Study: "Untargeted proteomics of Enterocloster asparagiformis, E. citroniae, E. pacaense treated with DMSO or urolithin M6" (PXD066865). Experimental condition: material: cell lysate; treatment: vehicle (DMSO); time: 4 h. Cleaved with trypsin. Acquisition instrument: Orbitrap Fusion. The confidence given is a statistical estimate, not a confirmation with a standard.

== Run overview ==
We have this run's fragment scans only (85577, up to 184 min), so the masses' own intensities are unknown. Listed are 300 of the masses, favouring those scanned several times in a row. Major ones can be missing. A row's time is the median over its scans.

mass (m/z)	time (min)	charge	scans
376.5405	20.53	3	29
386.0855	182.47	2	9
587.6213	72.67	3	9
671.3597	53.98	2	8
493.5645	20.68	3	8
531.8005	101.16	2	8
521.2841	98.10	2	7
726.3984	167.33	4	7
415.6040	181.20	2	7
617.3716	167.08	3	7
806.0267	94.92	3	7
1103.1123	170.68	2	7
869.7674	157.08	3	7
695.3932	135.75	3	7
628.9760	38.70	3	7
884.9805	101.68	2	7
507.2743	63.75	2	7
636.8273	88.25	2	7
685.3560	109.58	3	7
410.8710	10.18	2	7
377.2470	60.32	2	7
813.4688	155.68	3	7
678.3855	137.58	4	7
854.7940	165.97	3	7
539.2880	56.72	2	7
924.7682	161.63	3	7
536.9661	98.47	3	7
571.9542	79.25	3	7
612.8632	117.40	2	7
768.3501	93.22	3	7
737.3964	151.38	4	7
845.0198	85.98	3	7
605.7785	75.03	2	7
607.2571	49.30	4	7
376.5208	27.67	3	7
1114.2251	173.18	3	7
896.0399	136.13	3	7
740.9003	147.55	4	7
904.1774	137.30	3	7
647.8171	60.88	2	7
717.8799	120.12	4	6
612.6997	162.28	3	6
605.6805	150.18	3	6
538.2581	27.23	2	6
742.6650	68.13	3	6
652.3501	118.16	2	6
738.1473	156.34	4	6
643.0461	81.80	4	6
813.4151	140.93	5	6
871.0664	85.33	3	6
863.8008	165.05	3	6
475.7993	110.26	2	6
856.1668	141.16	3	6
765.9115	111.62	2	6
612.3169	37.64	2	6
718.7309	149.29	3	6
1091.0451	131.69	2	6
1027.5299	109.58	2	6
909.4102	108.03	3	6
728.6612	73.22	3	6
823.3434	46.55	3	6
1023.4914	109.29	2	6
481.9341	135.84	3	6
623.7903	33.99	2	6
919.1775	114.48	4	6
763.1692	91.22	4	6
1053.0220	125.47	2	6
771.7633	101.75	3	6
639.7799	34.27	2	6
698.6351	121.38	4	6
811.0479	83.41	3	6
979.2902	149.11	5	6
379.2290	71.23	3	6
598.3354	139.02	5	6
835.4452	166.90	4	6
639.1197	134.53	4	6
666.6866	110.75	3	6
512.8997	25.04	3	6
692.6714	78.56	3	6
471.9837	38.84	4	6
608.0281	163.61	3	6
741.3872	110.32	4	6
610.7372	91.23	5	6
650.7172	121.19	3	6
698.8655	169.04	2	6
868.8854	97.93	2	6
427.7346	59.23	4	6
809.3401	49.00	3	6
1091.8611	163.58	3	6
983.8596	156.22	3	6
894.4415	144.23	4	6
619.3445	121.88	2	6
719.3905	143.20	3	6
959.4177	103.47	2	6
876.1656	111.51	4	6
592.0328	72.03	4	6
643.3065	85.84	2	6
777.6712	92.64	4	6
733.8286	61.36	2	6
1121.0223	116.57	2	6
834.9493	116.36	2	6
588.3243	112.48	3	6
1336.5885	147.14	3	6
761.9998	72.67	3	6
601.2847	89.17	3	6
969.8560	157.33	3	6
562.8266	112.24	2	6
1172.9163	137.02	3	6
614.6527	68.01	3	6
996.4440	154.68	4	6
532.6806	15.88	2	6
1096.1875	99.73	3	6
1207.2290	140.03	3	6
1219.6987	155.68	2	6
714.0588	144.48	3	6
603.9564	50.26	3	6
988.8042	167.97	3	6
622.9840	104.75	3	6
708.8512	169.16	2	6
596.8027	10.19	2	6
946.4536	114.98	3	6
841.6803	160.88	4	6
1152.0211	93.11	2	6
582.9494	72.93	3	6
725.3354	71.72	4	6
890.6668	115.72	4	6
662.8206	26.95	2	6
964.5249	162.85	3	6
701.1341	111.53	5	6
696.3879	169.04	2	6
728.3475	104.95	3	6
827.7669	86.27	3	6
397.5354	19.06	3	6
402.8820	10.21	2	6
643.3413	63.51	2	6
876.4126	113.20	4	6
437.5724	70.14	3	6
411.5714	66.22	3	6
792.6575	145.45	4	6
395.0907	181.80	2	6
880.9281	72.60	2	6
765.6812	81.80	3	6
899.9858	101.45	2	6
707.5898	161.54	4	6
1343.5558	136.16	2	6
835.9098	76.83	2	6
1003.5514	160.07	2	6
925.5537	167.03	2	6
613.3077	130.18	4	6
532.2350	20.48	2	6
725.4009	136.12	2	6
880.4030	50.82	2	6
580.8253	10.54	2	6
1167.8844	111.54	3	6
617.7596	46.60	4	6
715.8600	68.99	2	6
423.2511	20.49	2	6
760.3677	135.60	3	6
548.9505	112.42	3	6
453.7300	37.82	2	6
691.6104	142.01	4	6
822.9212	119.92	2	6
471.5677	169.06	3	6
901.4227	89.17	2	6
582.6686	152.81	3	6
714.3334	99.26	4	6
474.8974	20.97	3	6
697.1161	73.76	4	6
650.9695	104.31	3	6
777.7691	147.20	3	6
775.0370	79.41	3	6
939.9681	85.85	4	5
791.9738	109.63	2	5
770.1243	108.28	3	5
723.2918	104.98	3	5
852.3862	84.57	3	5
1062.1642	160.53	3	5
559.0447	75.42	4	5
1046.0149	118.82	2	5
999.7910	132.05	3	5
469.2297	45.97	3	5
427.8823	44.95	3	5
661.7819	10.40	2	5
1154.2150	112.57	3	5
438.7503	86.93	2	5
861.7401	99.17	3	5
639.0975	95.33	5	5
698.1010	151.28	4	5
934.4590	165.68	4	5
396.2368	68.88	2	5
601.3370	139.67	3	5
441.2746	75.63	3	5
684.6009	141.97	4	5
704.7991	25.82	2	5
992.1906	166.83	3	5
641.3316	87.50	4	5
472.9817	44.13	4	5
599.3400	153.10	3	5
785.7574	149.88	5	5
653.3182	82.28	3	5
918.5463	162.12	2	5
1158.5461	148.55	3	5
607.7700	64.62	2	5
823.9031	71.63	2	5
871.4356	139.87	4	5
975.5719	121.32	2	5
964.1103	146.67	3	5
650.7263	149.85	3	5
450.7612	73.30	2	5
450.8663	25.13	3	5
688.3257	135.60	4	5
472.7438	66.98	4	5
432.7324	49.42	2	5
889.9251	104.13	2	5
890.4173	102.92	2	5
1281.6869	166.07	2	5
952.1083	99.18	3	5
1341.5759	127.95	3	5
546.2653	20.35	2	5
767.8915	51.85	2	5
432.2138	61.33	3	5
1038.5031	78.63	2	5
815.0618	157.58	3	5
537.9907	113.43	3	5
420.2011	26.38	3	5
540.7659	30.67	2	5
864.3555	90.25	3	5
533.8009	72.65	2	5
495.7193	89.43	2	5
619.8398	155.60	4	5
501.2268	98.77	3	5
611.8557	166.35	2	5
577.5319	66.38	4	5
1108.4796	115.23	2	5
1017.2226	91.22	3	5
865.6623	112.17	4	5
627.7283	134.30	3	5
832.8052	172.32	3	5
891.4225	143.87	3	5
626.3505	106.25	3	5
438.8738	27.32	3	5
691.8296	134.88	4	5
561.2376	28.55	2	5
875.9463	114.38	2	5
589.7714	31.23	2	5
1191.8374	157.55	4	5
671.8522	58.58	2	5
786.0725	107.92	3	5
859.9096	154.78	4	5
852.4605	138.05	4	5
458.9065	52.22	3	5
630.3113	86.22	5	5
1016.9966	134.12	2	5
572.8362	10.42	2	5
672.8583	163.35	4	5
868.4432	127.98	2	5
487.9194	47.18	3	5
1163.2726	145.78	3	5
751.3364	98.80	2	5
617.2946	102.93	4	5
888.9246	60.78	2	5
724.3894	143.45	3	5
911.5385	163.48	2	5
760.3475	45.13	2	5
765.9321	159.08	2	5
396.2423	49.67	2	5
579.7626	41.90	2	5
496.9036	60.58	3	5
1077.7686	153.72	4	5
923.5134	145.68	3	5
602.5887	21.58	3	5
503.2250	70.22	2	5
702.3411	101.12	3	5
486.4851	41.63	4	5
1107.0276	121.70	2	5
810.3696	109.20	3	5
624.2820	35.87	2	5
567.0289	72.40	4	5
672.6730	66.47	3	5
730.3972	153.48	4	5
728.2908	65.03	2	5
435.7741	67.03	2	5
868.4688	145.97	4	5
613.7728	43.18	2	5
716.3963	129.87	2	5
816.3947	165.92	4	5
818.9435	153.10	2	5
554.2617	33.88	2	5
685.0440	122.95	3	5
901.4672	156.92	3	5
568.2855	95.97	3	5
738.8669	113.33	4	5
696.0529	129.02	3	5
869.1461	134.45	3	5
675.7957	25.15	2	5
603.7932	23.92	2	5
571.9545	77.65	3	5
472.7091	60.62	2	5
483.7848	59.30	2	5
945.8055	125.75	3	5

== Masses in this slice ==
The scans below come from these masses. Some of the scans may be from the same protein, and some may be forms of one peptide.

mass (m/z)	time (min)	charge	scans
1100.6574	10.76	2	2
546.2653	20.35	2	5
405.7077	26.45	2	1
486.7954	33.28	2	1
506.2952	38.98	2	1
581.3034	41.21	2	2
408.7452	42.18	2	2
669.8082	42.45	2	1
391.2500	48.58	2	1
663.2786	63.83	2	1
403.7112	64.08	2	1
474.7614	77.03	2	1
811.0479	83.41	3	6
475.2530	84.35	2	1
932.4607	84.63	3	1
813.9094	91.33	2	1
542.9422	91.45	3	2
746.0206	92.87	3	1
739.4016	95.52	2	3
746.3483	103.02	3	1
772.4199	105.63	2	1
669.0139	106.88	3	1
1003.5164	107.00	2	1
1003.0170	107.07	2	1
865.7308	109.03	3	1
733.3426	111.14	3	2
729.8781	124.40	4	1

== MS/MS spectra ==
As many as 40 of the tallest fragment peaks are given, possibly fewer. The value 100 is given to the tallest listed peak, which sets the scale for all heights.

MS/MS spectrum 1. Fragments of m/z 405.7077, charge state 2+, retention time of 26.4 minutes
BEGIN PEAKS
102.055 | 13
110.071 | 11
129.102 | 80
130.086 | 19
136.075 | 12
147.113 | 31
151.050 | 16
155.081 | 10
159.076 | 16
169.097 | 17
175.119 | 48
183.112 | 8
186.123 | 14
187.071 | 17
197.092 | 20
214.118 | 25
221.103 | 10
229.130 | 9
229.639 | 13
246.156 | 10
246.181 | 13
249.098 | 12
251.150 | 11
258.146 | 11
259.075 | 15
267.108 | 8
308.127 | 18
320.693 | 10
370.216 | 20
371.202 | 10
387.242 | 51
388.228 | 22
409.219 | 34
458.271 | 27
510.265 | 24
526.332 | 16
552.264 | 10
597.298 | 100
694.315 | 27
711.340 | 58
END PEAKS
Explained peaks:
175.119	y1 +R
246.156	y2 +A
409.219	y3 +Y
510.265	y4 +T
597.298	y5 +S
711.340	y6 +N
214.118	b2 +VN
229.130	y2-17
694.315	y6-17
197.092	b2-17
186.123	a2
136.075	Y immonium
Interpretation: VNSTYAR
Confidence: high
Source protein: Peptidase (CLOSTASPAR_05864, C0D9B4, [Clostridium] asparagiforme)

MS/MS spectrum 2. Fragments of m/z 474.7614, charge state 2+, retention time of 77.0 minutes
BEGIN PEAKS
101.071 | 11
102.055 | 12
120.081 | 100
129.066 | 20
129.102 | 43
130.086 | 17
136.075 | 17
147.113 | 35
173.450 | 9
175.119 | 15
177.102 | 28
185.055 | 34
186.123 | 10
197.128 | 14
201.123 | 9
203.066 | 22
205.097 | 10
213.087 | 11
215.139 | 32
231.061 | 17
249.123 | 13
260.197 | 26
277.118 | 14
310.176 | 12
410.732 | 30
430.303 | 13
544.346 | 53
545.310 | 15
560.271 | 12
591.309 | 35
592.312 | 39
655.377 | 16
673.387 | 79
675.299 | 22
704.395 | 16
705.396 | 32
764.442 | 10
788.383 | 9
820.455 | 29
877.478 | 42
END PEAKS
Explained peaks:
147.113	y1 +K
260.197	y2 +L
430.303	y4 +GI
544.346	y5 +N
673.387	y6 +E
820.455	y7 +F
410.732	y7(2+)
877.478	y8 +G
129.066	b2 +AG
129.102	y1-18
130.086	y1-17
655.377	y6-18
101.071	a2
177.102	GF-28 internal
205.097	GF internal
249.123	FE-28 internal
277.118	FE internal
102.055	E immonium
120.081	F immonium
Interpretation: AGFENGILK
Confidence: high
Source protein: Hsp20/alpha crystallin family protein (WMQ36_10325, A0ABV1D4P8, Enterocloster hominis)

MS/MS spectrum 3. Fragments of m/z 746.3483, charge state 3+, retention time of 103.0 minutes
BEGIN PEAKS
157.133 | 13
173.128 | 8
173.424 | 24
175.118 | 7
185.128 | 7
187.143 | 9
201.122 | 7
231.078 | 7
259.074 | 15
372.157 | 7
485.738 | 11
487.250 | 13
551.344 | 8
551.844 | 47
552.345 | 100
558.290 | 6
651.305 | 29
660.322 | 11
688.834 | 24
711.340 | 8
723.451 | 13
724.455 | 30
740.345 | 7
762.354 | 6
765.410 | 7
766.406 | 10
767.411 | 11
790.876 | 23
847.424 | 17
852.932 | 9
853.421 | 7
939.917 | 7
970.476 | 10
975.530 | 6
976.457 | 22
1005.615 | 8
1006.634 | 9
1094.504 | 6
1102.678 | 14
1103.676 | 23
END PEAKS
Explained peaks:
487.250	y4
558.290	y5 +A
1094.504	y10
660.322	y13(2+) +PGA
688.834	y14(2+) +G
762.354	y15(2+) +F
790.876	y16(2+) +G
847.424	y17(2+) +I
976.457	y19(2+) +PC[+58.0055]
651.305	y13-18(2+)
740.345	precursor-18(3+)
372.157	IPC[+58.0055] internal
Interpretation: N[+0.9840]GIPC[+58.0055]IGFGPGAEAQAHAPNEK
Confidence: fairly high
Source protein: Peptidase M20 dimerisation domain-containing protein (CLOSTASPAR_03152, C0D1L4, [Clostridium] asparagiforme)

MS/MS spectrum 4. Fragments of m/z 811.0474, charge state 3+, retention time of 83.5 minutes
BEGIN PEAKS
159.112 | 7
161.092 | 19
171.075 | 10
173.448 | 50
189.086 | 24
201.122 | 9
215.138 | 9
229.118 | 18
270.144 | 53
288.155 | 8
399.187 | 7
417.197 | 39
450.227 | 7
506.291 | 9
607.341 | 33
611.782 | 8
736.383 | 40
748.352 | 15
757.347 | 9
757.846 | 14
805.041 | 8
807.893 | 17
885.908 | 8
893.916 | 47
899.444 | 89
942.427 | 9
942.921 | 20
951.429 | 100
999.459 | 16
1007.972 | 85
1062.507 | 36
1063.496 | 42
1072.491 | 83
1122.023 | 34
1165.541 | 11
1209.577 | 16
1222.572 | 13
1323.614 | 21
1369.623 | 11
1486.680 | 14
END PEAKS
Explained peaks: none made
Interpretation: no reliable match

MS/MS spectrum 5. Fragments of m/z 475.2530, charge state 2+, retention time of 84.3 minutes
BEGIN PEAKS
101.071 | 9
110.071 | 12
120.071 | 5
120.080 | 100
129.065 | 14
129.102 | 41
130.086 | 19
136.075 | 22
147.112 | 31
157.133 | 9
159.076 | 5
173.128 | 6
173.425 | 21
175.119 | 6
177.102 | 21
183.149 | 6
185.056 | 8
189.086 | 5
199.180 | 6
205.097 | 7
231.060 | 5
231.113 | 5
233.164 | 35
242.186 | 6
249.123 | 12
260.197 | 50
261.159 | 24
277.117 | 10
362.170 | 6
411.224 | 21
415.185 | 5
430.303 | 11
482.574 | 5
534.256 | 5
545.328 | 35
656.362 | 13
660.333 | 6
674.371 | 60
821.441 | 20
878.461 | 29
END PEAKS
Compared with scan 2, this peptide measures about 0.98 Da heavier. Shared peaks include that scan's b2, y1, y2 and y4. Shifted by that mass, divided by the ion's charge: that scan's y5 to 545.328, y6 to 674.371, y7 to 821.441, y7(2+) to 411.224, y8 to 878.461.
Explained peaks:
147.112	y1 +K
260.197	y2 +L
430.303	y4 +GI
545.328	y5 +N(deam)
674.371	y6 +E
821.441	y7 +F
411.224	y7(2+)
878.461	y8 +G
129.065	b2 +AG
129.102	y1-18
130.086	y1-17
242.186	y2-18
656.362	y6-18
101.071	a2
177.102	GF-28 internal
205.097	GF internal
249.123	FE-28 internal
277.117	FE internal
415.185	EN(deam)GI internal
120.080	F immonium
Interpretation: AGFEN(deam)GILK
Confidence: high
Source protein: Hsp20/alpha crystallin family protein (WMQ36_10325, A0ABV1D4P8, Enterocloster hominis)

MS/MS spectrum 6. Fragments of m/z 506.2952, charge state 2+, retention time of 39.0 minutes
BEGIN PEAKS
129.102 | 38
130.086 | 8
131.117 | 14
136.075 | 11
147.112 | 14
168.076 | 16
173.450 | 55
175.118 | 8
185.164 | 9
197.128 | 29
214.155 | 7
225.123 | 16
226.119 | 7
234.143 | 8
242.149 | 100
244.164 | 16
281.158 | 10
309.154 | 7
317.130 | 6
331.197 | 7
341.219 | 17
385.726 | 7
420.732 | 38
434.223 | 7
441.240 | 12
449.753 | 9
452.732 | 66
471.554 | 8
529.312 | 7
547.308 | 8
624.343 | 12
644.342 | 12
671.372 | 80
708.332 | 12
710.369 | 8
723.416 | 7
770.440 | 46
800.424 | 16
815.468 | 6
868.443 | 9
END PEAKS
Explained peaks:
147.112	y1 +K
244.164	y2 +P
331.197	y3 +S
671.372	y6 +PKD
770.440	y7 +V
385.726	y7(2+)
449.753	y8(2+) +Q
242.149	b2 +LQ
341.219	b3 +V
129.102	y1-18
130.086	y1-17
441.240	y8-17(2+)
225.123	b2-17
214.155	a2
197.128	VP internal
Interpretation: LQVPKDSPK
Confidence: high
Source protein: Hsp20/alpha crystallin family protein (WMQ36_10325, A0ABV1D4P8, Enterocloster hominis)

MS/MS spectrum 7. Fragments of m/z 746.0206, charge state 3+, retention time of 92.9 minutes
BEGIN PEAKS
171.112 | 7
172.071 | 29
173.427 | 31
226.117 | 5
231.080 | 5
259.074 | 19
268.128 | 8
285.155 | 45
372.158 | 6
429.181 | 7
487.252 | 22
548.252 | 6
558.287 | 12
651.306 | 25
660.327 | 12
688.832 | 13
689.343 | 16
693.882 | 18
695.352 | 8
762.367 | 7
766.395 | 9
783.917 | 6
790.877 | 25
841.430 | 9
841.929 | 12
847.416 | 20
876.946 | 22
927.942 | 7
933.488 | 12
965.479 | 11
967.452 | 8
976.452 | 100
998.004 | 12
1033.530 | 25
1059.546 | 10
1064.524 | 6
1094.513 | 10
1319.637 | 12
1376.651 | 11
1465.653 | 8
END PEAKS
Against scan 3, this peptide measures about 0.98 Da lighter. The peaks in common include scan 3's y5, y10, y13(2+), y14(2+), y15(2+), y16(2+), y17(2+) and y19(2+).
Explained peaks:
487.252	y4
558.287	y5 +A
695.352	y6 +H
766.395	y7 +A
965.479	y9 +AQ
1094.513	y10 +E
1319.637	y13 +PGA
660.327	y13(2+)
1376.651	y14 +G
688.832	y14(2+)
762.367	y15(2+) +F
790.877	y16(2+) +G
847.416	y17(2+) +I
927.942	y18(2+) +C[+58.0055]
976.452	y19(2+) +P
172.071	b2 +NG
285.155	b3 +I
651.306	y13-18(2+)
967.452	y19-18(2+)
268.128	b3-17
171.112	GI internal
226.117	PGA internal
231.080	PC[+58.0055]-28 internal
259.074	PC[+58.0055] internal
372.158	IPC[+58.0055] internal
429.181	GIPC[+58.0055] internal
Interpretation: NGIPC[+58.0055]IGFGPGAEAQAHAPNEK
Confidence: fairly high
Source protein: Peptidase M20 dimerisation domain-containing protein (CLOSTASPAR_03152, C0D1L4, [Clostridium] asparagiforme)

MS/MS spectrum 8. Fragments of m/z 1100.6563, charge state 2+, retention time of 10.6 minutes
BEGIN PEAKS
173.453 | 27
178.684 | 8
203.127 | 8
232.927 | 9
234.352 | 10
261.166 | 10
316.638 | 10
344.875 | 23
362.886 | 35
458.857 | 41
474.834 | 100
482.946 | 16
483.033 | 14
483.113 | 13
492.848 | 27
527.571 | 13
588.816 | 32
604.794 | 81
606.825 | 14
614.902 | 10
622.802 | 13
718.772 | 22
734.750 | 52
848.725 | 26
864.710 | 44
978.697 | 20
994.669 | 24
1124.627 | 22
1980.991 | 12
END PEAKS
Explained peaks: none made
Interpretation: unknown

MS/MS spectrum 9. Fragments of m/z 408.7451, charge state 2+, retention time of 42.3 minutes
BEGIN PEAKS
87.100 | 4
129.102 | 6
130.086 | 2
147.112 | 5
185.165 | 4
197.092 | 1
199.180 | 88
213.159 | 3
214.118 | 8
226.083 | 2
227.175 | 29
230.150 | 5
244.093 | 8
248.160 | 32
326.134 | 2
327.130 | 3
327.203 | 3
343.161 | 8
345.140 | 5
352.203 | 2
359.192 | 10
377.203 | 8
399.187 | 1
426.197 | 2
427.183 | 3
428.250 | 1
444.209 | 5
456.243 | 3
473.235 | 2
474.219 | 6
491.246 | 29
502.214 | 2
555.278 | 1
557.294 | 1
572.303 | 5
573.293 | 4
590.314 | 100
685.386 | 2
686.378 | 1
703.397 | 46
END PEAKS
Explained peaks:
147.112	y1 +K
248.160	y2 +T
377.203	y3 +E
491.246	y4 +N
590.314	y5 +V
703.397	y6 +L
352.203	y6(2+)
227.175	b2 +IL
129.102	y1-18
130.086	y1-17
230.150	y2-18
359.192	y3-18
473.235	y4-18
474.219	y4-17
572.303	y5-18
573.293	y5-17
685.386	y6-18
686.378	y6-17
199.180	a2
185.165	LV-28 internal
213.159	LV internal
214.118	VN internal
226.083	NE-18 internal
244.093	NE internal
327.130	NET-18 internal
327.203	LVN internal
343.161	VNE internal
345.140	NET internal
444.209	VNET internal
456.243	LVNE internal
Interpretation: ILVNETK
Confidence: high
Source protein: Small ribosomal subunit protein bS20 (rpsT, A0ABV1DDQ9, Enterocloster hominis)

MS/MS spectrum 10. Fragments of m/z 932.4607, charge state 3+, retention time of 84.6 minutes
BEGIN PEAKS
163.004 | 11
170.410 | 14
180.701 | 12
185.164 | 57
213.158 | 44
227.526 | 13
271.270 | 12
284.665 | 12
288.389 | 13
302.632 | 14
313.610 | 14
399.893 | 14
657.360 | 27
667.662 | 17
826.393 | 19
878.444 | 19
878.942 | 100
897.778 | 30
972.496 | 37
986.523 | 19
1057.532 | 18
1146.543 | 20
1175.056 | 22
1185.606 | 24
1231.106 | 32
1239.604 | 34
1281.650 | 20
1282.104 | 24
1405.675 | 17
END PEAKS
Explained peaks: none made
Interpretation: unidentified

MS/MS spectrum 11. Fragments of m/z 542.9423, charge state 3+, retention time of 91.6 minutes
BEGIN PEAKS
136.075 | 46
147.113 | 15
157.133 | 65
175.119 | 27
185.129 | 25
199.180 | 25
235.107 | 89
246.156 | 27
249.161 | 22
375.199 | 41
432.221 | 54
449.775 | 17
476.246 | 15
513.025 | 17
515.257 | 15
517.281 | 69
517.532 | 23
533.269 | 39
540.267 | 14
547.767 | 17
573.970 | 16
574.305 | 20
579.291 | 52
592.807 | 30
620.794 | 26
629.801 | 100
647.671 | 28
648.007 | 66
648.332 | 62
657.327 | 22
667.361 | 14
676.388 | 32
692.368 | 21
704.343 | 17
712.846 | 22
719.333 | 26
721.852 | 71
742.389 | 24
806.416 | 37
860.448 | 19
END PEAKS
Explained peaks:
175.119	y1 +R
246.156	y2 +A
375.199	y3 +E
432.221	y4 +G
579.291	y5 +F
692.368	y6 +L
806.416	y7 +N
592.807	y10(2+) +SYK
657.327	y11(2+) +E
721.852	y12(2+) +E
185.129	b2 +AL
648.332	y11-18(2+)
712.846	y12-18(2+)
157.133	a2
136.075	Y immonium
Interpretation: ALEESYKNLFGEAR
Confidence: high
Source protein: Peptidase M20 dimerisation domain-containing protein (CLOSTASPAR_03152, C0D1L4, [Clostridium] asparagiforme)

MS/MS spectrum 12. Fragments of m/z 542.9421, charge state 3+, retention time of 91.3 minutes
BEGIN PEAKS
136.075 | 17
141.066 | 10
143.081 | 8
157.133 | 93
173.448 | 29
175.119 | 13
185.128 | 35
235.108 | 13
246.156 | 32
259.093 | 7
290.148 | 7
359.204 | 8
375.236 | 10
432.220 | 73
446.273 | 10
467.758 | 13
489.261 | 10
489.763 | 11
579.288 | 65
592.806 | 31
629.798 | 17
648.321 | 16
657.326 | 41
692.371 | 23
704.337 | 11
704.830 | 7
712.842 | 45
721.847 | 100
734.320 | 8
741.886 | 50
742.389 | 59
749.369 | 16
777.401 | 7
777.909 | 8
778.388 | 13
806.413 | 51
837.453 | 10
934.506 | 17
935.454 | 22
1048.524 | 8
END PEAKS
The same precursor as scan 11 and at about the same time. Recurring here: that scan's y2, y4, y5, y6, y7, y10(2+), y11(2+) and y12(2+).
Explained peaks:
175.119	y1 +R
246.156	y2 +A
432.220	y4 +GE
579.288	y5 +F
290.148	y5(2+)
692.371	y6 +L
806.413	y7 +N
934.506	y8 +K
467.758	y8(2+)
592.806	y10(2+) +SY
657.326	y11(2+) +E
721.847	y12(2+) +E
778.388	y13(2+) +L
185.128	b2 +AL
935.454	b8
1048.524	b9 +L
648.321	y11-18(2+)
712.842	y12-18(2+)
157.133	a2
259.093	EE internal
136.075	Y immonium
Interpretation: ALEESYKNLFGEAR
Confidence: high
Source protein: Peptidase M20 dimerisation domain-containing protein (CLOSTASPAR_03152, C0D1L4, [Clostridium] asparagiforme)

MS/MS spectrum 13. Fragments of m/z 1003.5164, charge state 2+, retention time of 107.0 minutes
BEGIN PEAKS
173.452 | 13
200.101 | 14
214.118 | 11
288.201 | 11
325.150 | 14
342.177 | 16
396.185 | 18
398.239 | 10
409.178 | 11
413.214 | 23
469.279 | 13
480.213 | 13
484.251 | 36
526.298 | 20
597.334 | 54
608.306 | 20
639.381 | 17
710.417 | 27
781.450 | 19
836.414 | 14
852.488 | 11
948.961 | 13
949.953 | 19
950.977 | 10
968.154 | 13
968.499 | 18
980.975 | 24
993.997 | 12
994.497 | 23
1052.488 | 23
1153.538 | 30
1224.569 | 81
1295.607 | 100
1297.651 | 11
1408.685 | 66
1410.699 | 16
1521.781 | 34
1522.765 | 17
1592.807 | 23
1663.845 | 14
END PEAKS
Explained peaks:
409.178	y3 +C[+58.0055]TK
480.213	y4 +A
608.306	y5 +K
836.414	y7 +ID
1052.488	y9 +SE
1153.538	y10 +T
1224.569	y11 +A
1295.607	y12 +A
1408.685	y13 +L
1521.781	y14 +L
1592.807	y15 +A
1663.845	y16 +A
214.118	b3 +AAA
342.177	b4 +Q
413.214	b5 +A
484.251	b6 +A
597.334	b7 +L
710.417	b8 +L
781.450	b9 +A
852.488	b10 +A
325.150	b4-17
396.185	b5-17
993.997	precursor-18(2+)
994.497	precursor-17(2+)
200.101	AQ internal
Interpretation: AAAQAALLAATSEIDKAC[+58.0055]TK as its M+1 isotope
Confidence: fairly high
Source protein: Small ribosomal subunit protein bS20 (rpsT, A0ABV1DDQ9, Enterocloster hominis)

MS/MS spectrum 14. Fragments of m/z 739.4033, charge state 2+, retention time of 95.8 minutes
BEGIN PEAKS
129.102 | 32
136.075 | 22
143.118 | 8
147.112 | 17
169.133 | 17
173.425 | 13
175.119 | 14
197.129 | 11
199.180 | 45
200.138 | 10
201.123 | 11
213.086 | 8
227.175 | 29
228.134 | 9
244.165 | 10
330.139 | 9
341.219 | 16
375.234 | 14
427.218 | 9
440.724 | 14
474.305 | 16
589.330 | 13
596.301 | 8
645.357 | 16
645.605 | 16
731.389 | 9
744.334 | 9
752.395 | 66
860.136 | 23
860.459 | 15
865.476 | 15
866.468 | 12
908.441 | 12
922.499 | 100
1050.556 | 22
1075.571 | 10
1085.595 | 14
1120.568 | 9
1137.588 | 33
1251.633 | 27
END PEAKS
Explained peaks:
175.119	y1 +R
375.234	y3 +TV
474.305	y4 +V
589.330	y5 +D
752.395	y6 +Y
865.476	y7 +I
922.499	y8 +G
1050.556	y9 +Q
1137.588	y10 +S
1251.633	y11 +N
227.175	b2 +LL
341.219	b3 +N
1120.568	y10-17
596.301	b6-17
199.180	a2
200.138	LN-28 internal
201.123	VT internal
228.134	LN internal
330.139	NSQ internal
136.075	Y immonium
Interpretation: LLNSQGIYDVTVR
Confidence: high
Source protein: Peptidase (CLOSTASPAR_05864, C0D9B4, [Clostridium] asparagiforme)

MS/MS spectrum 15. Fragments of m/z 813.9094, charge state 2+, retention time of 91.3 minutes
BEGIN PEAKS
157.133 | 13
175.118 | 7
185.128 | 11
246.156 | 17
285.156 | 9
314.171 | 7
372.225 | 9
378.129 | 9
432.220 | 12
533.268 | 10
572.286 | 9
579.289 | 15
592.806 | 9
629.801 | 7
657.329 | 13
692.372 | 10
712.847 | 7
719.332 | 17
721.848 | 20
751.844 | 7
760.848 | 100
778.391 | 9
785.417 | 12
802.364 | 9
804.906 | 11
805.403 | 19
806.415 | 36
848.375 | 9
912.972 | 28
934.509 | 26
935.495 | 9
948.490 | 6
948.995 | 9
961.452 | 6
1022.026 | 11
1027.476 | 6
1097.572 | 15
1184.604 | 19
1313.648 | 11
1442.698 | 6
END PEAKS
The same neutral mass as scan 12, at another charge and at about the same time. Shared peaks include that scan's y5, y6, y7, y8, y10(2+), y11(2+), y12(2+) and y13(2+).
Explained peaks:
175.118	y1 +R
246.156	y2 +A
432.220	y4 +GE
579.289	y5 +F
692.372	y6 +L
806.415	y7 +N
934.509	y8 +K
1097.572	y9 +Y
1184.604	y10 +S
592.806	y10(2+)
1313.648	y11 +E
657.329	y11(2+)
1442.698	y12 +E
721.848	y12(2+)
778.391	y13(2+) +L
185.128	b2 +AL
314.171	b3 +E
712.847	y12-18(2+)
157.133	a2
804.906	precursor-18(2+)
805.403	precursor-17(2+)
Interpretation: ALEESYKNLFGEAR
Confidence: high
Source protein: Peptidase M20 dimerisation domain-containing protein (CLOSTASPAR_03152, C0D1L4, [Clostridium] asparagiforme)

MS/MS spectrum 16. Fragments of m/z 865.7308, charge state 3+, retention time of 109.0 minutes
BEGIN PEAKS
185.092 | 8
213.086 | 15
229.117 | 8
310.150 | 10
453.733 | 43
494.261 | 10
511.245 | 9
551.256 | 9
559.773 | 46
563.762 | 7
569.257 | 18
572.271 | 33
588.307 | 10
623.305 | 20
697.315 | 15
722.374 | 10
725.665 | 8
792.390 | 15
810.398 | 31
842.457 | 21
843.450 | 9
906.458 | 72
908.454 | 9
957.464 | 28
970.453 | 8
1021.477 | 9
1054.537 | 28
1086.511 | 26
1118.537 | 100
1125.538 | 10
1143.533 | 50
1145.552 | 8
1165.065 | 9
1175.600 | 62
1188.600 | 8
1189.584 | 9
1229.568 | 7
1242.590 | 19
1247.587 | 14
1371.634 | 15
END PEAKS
Explained peaks:
906.458	y7
453.733	y7(2+)
1021.477	y8 +D
511.245	y8(2+)
1118.537	y9 +P
559.773	y9(2+)
842.457	y7-64
1054.537	y9-64
551.256	y9-17(2+)
Interpretation: C[+58.0055]VVVHGQSDM[+15.9949]FSIPDKWAQM[+15.9949]AR
Confidence: low
Source protein: TatD family hydrolase (WMQ36_08735, A0ABV1D5N6, Enterocloster hominis), if the peptide is right

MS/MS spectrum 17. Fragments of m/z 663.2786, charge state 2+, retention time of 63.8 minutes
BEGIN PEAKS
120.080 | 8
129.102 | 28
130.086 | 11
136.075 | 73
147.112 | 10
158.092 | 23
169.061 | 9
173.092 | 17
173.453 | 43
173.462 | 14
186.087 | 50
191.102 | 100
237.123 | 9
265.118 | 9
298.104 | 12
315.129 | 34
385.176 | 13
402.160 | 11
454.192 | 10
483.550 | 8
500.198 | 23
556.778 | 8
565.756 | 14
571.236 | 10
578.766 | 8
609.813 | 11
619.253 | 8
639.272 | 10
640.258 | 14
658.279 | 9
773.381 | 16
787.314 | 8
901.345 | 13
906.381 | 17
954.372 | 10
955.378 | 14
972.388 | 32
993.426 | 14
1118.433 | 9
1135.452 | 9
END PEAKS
Explained peaks:
191.102	y2 +TA
186.087	b2 +NA
315.129	b3 +E
402.160	b4 +S
901.345	b9
972.388	b10 +A
1135.452	b11 +Y
173.092	y2-18
906.381	y9-18
169.061	b2-17
298.104	b3-17
639.272	b7-18
640.258	b7-17
954.372	b10-18
1118.433	b11-17
158.092	a2
237.123	YT-28 internal
265.118	YT internal
500.198	PSAED internal
571.236	PSAEDA internal
136.075	Y immonium
Interpretation: NAESPSAEDAYTA
Confidence: high
Source protein: Carbon starvation protein CstA (ABID13_000198, A0ABV2FRD5, Enterocloster citroniae)

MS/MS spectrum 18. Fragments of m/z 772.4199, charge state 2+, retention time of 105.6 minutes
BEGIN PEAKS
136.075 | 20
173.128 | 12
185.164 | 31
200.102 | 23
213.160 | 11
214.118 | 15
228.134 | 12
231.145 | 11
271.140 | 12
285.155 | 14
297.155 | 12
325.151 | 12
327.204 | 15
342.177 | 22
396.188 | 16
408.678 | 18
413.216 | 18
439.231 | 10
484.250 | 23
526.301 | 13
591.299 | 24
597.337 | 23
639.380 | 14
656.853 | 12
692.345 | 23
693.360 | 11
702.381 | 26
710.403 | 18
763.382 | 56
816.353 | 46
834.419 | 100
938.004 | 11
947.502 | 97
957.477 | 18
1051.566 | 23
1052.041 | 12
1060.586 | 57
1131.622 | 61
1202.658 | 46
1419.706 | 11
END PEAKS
Explained peaks:
591.299	y5
692.345	y6 +T
763.382	y7 +A
834.419	y8 +A
947.502	y9 +L
1060.586	y10 +L
1131.622	y11 +A
1202.658	y12 +A
214.118	b3 +AAA
342.177	b4 +Q
413.216	b5 +A
484.250	b6 +A
597.337	b7 +L
656.853	y13-18(2+)
325.151	b4-17
396.188	b5-17
200.102	AQ internal
271.140	AAQ internal
Interpretation: AAAQAALLAATSEIDK
Confidence: high
Source protein: Small ribosomal subunit protein bS20 (rpsT, A0ABV1DDQ9, Enterocloster hominis)

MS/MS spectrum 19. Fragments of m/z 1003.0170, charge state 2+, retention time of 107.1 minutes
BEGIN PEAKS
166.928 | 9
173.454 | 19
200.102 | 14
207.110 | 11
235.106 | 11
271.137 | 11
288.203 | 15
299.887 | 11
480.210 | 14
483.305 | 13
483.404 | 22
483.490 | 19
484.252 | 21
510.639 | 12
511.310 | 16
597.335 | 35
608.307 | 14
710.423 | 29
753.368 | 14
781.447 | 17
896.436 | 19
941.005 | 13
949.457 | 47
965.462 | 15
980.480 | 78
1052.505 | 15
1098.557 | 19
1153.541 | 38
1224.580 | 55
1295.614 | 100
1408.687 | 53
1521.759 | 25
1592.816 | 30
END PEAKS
Relative to scan 18, this peptide measures about 461.19 Da heavier. The peaks in common include that scan's b6 and b7. Moved by the same mass: scan 18's y5 to 1052.505 (y9 here), y6 to 1153.541 (y10 here), y7 to 1224.580 (y11 here), y8 to 1295.614 (y12 here), y9 to 1408.687 (y13 here).
Explained peaks:
480.210	y4
608.307	y5 +K
965.462	y8 +EID
1052.505	y9 +S
1153.541	y10 +T
1224.580	y11 +A
1295.614	y12 +A
1408.687	y13 +L
1521.759	y14 +L
1592.816	y15 +A
484.252	b6
597.335	b7 +L
710.423	b8 +L
781.447	b9 +A
200.102	AQ internal
Interpretation: AAAQAALLAATSEIDKAC[+58.0055]TK
Confidence: fairly high
Source protein: Small ribosomal subunit protein bS20 (rpsT, A0ABV1DDQ9, Enterocloster hominis)

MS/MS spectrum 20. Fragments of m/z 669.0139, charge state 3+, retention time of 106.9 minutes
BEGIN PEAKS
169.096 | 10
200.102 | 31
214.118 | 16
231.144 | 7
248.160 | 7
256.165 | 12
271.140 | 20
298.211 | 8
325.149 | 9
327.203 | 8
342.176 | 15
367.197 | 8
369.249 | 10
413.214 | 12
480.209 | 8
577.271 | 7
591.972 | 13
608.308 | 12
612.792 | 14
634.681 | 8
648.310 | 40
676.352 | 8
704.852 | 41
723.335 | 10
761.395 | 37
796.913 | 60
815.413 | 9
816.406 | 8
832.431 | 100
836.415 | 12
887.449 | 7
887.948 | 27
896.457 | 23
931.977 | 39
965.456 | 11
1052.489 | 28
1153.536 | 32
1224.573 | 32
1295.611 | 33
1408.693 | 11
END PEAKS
Same neutral mass as scan 19, in a different charge state and at about the same time. Recurring here: that scan's y4, y5, y8, y9, y10, y11, y12 and y13.
Explained peaks:
248.160	y2 +TK
480.209	y4 +AC[+58.0055]
608.308	y5 +K
723.335	y6 +D
836.415	y7 +I
965.456	y8 +E
1052.489	y9 +S
1153.536	y10 +T
577.271	y10(2+)
1224.573	y11 +A
612.792	y11(2+)
1295.611	y12 +A
648.310	y12(2+)
1408.693	y13 +L
704.852	y13(2+)
761.395	y14(2+) +L
796.913	y15(2+) +A
832.431	y16(2+) +A
896.457	y17(2+) +Q
931.977	y18(2+) +A
214.118	b3 +AAA
342.176	b4 +Q
413.214	b5 +A
887.449	y17-18(2+)
887.948	y17-17(2+)
325.149	b4-17
200.102	AQ internal
256.165	AAL internal
271.140	AAQ internal
298.211	ALL internal
369.249	AALL internal
Interpretation: AAAQAALLAATSEIDKAC[+58.0055]TK
Confidence: fairly high
Source protein: Small ribosomal subunit protein bS20 (rpsT, A0ABV1DDQ9, Enterocloster hominis)

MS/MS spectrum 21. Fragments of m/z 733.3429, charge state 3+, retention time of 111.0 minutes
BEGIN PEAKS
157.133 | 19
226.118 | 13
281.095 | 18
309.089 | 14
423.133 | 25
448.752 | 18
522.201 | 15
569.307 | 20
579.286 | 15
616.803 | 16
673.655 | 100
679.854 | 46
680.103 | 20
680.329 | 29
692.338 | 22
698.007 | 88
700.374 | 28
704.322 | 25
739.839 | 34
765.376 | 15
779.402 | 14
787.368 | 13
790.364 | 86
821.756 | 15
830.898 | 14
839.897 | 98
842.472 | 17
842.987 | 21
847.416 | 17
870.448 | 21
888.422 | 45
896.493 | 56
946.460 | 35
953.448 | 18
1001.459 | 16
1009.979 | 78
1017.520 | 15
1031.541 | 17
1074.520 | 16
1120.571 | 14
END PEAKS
Explained peaks: none made
Interpretation: not identified

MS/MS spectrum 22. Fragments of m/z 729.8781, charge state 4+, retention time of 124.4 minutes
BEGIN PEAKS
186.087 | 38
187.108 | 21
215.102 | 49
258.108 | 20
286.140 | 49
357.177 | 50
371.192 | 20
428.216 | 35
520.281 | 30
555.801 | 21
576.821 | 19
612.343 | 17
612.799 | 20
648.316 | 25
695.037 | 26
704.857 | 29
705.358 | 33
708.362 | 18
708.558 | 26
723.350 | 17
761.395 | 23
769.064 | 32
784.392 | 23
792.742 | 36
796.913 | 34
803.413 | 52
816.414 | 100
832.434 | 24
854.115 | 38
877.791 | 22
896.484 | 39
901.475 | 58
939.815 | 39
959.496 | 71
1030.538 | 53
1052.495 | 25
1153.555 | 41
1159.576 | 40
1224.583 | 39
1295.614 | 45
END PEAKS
Against scan 20, this peptide measures about 911.46 Da heavier. The peaks in common include that scan's y11, y11(2+), y12, y12(2+), y13(2+), y14(2+), y15(2+) and y16(2+).
Explained peaks:
1052.495	y9
1153.555	y10 +T
1224.583	y11 +A
612.799	y11(2+)
1295.614	y12 +A
648.316	y12(2+)
704.857	y13(2+) +L
761.395	y14(2+) +L
796.913	y15(2+) +A
832.434	y16(2+) +A
769.064	y23(3+)
792.742	y24(3+) +A
816.414	y25(3+) +A
854.115	y26(3+) +I
877.791	y27(3+) +A
901.475	y28(3+) +A
939.815	y29(3+) +D
215.102	b2 +VD
286.140	b3 +A
357.177	b4 +A
612.343	b7 +IAA
784.392	b9 +GD
187.108	a2
258.108	DAA internal
371.192	DAAI internal
705.358	y13(2+) iso1
Interpretation: VDAAIAAGDKAAAQAALLAATSEIDKAC[+58.0055]TK
Confidence: fairly high
Source protein: Small ribosomal subunit protein bS20 (rpsT, A0ABV1DDQ9, Enterocloster hominis)
Probable co-eluting peptide: ANIEAGVSGFFFAK (2+, m/z 729.37): b2 186.087, b4 428.216, y7 803.413, y9 959.496, y10 1030.538, y11 1159.576

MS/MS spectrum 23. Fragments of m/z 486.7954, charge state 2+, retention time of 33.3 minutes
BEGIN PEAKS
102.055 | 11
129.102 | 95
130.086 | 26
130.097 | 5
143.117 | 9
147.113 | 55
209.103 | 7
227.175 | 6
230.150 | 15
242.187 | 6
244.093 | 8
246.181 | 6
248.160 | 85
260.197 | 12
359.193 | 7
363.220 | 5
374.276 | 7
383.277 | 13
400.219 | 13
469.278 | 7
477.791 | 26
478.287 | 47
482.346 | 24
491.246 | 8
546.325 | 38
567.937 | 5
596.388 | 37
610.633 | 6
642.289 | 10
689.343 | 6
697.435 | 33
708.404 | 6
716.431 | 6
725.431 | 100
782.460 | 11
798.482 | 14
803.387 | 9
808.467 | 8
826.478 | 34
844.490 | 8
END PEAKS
Against scan 9, the neutral mass is about 156.10 Da heavier. Shared peaks include that scan's y1, y2 and y4. Shifted by that mass: that scan's b2 to 383.277 (b3 here).
Explained peaks:
147.113	y1 +K
248.160	y2 +T
491.246	y4 +NE
383.277	b3 +RIL
482.346	b4 +V
596.388	b5 +N
725.431	b6 +E
363.220	b6(2+)
826.478	b7 +T
129.102	y1-18
130.086	y1-17
230.150	y2-18
359.193	y3-18
708.404	b6-17
808.467	b7-18
697.435	a6
798.482	a7
477.791	precursor-18(2+)
478.287	precursor-17(2+)
227.175	IL internal
244.093	NE internal
102.055	E immonium
Interpretation: RILVNETK
Confidence: high
Source protein: Small ribosomal subunit protein bS20 (rpsT, A0ABV1DDQ9, Enterocloster hominis)

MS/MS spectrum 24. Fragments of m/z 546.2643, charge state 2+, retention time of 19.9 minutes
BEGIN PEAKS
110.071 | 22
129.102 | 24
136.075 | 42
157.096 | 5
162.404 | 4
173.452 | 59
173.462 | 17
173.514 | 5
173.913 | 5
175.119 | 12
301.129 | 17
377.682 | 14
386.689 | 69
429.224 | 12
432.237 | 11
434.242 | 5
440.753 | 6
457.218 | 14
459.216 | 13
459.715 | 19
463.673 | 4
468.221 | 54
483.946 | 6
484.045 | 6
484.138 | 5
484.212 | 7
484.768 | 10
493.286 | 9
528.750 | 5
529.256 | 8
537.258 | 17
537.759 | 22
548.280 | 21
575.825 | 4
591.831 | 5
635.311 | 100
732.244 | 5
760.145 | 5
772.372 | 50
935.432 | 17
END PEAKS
Explained peaks:
175.119	y1 +R
434.242	y4 +TAS
548.280	y5 +N
635.311	y6 +S
772.372	y7 +H
386.689	y7(2+)
935.432	y8 +Y
468.221	y8(2+)
157.096	b2 +GV
457.218	b4 +YH
377.682	y7-18(2+)
129.102	a2
429.224	a4
537.258	precursor-18(2+)
537.759	precursor-17(2+)
301.129	YH internal
110.071	H immonium
136.075	Y immonium
Interpretation: GVYHSNTASR
Confidence: high
Source protein: Small ribosomal subunit protein bS20 (rpsT, A0ABV1DDQ9, Enterocloster hominis)

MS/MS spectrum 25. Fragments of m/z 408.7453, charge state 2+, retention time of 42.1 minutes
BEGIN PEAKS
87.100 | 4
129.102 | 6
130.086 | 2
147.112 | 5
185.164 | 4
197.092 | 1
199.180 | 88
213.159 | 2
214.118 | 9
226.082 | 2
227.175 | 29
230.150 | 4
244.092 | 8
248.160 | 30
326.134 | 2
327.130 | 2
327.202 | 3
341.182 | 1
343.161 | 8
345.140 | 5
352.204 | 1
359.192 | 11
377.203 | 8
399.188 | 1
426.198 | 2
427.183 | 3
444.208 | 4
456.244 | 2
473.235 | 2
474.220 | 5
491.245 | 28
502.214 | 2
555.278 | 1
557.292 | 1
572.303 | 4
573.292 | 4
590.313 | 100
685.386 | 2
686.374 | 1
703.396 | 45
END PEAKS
The same precursor as scan 9 and at about the same time. The peaks in common include scan 9's b2, y1, y2, y3, y4, y5, y6 and y6(2+).
Explained peaks:
147.112	y1 +K
248.160	y2 +T
377.203	y3 +E
491.245	y4 +N
590.313	y5 +V
703.396	y6 +L
352.204	y6(2+)
227.175	b2 +IL
129.102	y1-18
130.086	y1-17
230.150	y2-18
359.192	y3-18
473.235	y4-18
474.220	y4-17
572.303	y5-18
573.292	y5-17
685.386	y6-18
686.374	y6-17
199.180	a2
185.164	LV-28 internal
213.159	LV internal
214.118	VN internal
226.082	NE-18 internal
244.092	NE internal
327.130	NET-18 internal
327.202	LVN internal
343.161	VNE internal
345.140	NET internal
444.208	VNET internal
456.244	LVNE internal
Interpretation: ILVNETK
Confidence: high
Source protein: Small ribosomal subunit protein bS20 (rpsT, A0ABV1DDQ9, Enterocloster hominis)

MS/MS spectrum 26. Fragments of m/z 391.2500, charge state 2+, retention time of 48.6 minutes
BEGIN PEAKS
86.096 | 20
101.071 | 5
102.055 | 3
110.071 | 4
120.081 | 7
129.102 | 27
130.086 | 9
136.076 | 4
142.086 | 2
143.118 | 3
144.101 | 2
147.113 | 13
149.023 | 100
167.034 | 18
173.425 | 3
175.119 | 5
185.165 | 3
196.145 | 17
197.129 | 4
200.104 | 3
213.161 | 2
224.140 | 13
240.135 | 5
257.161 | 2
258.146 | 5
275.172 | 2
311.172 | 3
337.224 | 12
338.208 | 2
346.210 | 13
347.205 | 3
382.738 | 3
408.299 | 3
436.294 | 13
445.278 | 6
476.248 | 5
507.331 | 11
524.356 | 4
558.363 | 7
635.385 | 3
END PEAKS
Explained peaks: none made
Interpretation: not identified

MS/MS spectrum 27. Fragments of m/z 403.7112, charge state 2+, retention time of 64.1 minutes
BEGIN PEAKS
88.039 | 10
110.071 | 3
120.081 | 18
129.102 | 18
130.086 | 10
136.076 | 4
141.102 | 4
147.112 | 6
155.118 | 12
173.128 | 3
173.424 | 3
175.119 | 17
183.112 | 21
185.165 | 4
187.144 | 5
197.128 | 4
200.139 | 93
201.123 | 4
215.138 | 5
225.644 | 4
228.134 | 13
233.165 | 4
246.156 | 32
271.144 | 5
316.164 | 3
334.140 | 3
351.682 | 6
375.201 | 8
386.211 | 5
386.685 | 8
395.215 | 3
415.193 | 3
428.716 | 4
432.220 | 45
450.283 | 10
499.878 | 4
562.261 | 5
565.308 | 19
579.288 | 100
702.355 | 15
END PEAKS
Against scan 15, the neutral mass is about 820.40 Da lighter. The peaks in common include that scan's y1, y2 and y5.
Explained peaks:
175.119	y1 +R
246.156	y2 +A
579.288	y5 +FGE
228.134	b2 +NL
375.201	b3 +F
432.220	b4 +G
562.261	y5-17
415.193	b4-17
200.139	a2
334.140	FGE internal
120.081	F immonium
Interpretation: NLFGEAR
Confidence: high
Source protein: Peptidase M20 dimerisation domain-containing protein (CLOSTASPAR_03152, C0D1L4, [Clostridium] asparagiforme)

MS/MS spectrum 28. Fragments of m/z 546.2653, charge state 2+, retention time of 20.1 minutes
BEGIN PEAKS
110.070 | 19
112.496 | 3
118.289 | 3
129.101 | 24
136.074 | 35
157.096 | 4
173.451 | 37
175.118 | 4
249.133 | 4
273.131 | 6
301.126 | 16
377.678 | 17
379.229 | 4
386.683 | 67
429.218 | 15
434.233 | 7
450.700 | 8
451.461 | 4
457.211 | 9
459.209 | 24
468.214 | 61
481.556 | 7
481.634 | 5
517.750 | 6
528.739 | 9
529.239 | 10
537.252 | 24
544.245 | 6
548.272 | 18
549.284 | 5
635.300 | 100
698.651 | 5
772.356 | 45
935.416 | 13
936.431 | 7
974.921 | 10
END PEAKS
Same precursor as scan 24 and at about the same time. Recurring here: scan 24's y1, y4, y5, y6, y7, y7(2+), y8 and y8(2+).
Explained peaks:
175.118	y1 +R
434.233	y4 +TAS
548.272	y5 +N
635.300	y6 +S
772.356	y7 +H
386.683	y7(2+)
935.416	y8 +Y
468.214	y8(2+)
517.750	y9(2+) +V
157.096	b2 +GV
457.211	b4 +YH
544.245	b5 +S
459.209	b9(2+)
377.678	y7-18(2+)
450.700	b9-17(2+)
129.101	a2
429.218	a4
537.252	precursor-18(2+)
273.131	YH-28 internal
301.126	YH internal
110.070	H immonium
136.074	Y immonium
Interpretation: GVYHSNTASR
Confidence: high
Source protein: Small ribosomal subunit protein bS20 (rpsT, A0ABV1DDQ9, Enterocloster hominis)

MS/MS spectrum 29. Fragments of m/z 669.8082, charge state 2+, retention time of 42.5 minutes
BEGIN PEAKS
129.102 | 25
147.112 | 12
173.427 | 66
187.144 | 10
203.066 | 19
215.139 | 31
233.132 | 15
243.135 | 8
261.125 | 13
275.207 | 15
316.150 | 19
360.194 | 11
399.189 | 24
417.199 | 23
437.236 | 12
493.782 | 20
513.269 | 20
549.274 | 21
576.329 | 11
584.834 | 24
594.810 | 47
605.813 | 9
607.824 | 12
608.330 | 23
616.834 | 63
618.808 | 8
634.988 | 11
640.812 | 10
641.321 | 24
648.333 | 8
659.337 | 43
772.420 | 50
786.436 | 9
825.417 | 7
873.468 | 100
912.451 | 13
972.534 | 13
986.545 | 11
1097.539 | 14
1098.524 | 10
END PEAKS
Explained peaks: none made
Interpretation: not identified

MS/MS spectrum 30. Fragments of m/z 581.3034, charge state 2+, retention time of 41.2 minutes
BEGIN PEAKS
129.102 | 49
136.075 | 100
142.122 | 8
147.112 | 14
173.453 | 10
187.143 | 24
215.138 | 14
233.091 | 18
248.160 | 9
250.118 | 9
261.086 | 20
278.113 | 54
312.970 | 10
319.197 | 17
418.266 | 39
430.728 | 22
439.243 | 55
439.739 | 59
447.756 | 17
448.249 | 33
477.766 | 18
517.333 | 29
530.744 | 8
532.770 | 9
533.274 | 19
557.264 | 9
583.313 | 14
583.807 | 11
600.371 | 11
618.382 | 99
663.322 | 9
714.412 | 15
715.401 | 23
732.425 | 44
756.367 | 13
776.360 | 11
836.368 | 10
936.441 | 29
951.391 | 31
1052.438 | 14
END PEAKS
Explained peaks: none made
Interpretation: no reliable match

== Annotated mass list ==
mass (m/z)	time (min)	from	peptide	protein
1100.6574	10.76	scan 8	unknown	-
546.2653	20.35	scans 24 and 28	GVYHSNTASR	rpsT
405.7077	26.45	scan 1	VNSTYAR	Peptidase (C0D9B4)
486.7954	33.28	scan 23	RILVNETK	rpsT
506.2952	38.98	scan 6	LQVPKDSPK	Hsp20/alpha crystallin family protein (A0ABV1D4P8)
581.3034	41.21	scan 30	unknown	-
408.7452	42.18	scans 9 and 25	ILVNETK	rpsT
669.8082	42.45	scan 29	unknown	-
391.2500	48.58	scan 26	unknown	-
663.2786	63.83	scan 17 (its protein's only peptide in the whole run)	NAESPSAEDAYTA	Carbon starvation protein CstA (A0ABV2FRD5) (rests on one peptide)
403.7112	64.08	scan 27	NLFGEAR	Peptidase M20 dimerisation domain-containing protein (C0D1L4)
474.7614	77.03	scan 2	AGFENGILK	Hsp20/alpha crystallin family protein (A0ABV1D4P8)
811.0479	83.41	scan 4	unknown	-
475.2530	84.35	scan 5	AGFEN(deam)GILK	Hsp20/alpha crystallin family protein (A0ABV1D4P8)
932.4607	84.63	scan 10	unknown	-
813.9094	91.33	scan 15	ALEESYKNLFGEAR	Peptidase M20 dimerisation domain-containing protein (C0D1L4)
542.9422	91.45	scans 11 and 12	ALEESYKNLFGEAR	Peptidase M20 dimerisation domain-containing protein (C0D1L4)
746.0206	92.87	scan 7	NGIPC[+58.0055]IGFGPGAEAQAHAPNEK	Peptidase M20 dimerisation domain-containing protein (C0D1L4)
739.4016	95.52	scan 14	LLNSQGIYDVTVR	Peptidase (C0D9B4)
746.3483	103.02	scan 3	N[+0.9840]GIPC[+58.0055]IGFGPGAEAQAHAPNEK	Peptidase M20 dimerisation domain-containing protein (C0D1L4)
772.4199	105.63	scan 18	AAAQAALLAATSEIDK	rpsT
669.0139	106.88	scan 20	AAAQAALLAATSEIDKAC[+58.0055]TK	rpsT
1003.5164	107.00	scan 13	AAAQAALLAATSEIDKAC[+58.0055]TK as its M+1 isotope	rpsT
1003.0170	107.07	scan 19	AAAQAALLAATSEIDKAC[+58.0055]TK	rpsT
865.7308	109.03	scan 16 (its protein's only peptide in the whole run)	C[+58.0055]VVVHGQSDM[+15.9949]FSIPDKWAQM[+15.9949]AR (only a guess)	TatD family hydrolase (A0ABV1D5N6), if the peptide is right (rests on one peptide)
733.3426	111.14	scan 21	unknown	-
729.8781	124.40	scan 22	VDAAIAAGDKAAAQAALLAATSEIDKAC[+58.0055]TK	rpsT

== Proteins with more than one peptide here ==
- Scans 1 and 14: 2 peptides of Peptidase (CLOSTASPAR_05864, C0D9B4, [Clostridium] asparagiforme). These scans cover residues 29-35 and 54-66 of its 72 residues.
- Scans 2, 5 and 6: 2 peptides of Hsp20/alpha crystallin family protein (WMQ36_10325, A0ABV1D4P8, Enterocloster hominis). These scans cover residues 119-136 of its 147 residues.
- Scans 3, 7, 11, 12, 15 and 27: 3 peptides of Peptidase M20 dimerisation domain-containing protein (CLOSTASPAR_03152, C0D1L4, [Clostridium] asparagiforme). These scans cover residues 7-20 and 52-73 of its 95 residues.
- Scans 9, 13, 18, 19, 20, 22, 23, 24, 25 and 28: 6 peptides of Small ribosomal subunit protein bS20 (rpsT, A0ABV1DDQ9, Enterocloster hominis). These scans cover residues 10-17 and 35-74 of its 87 residues.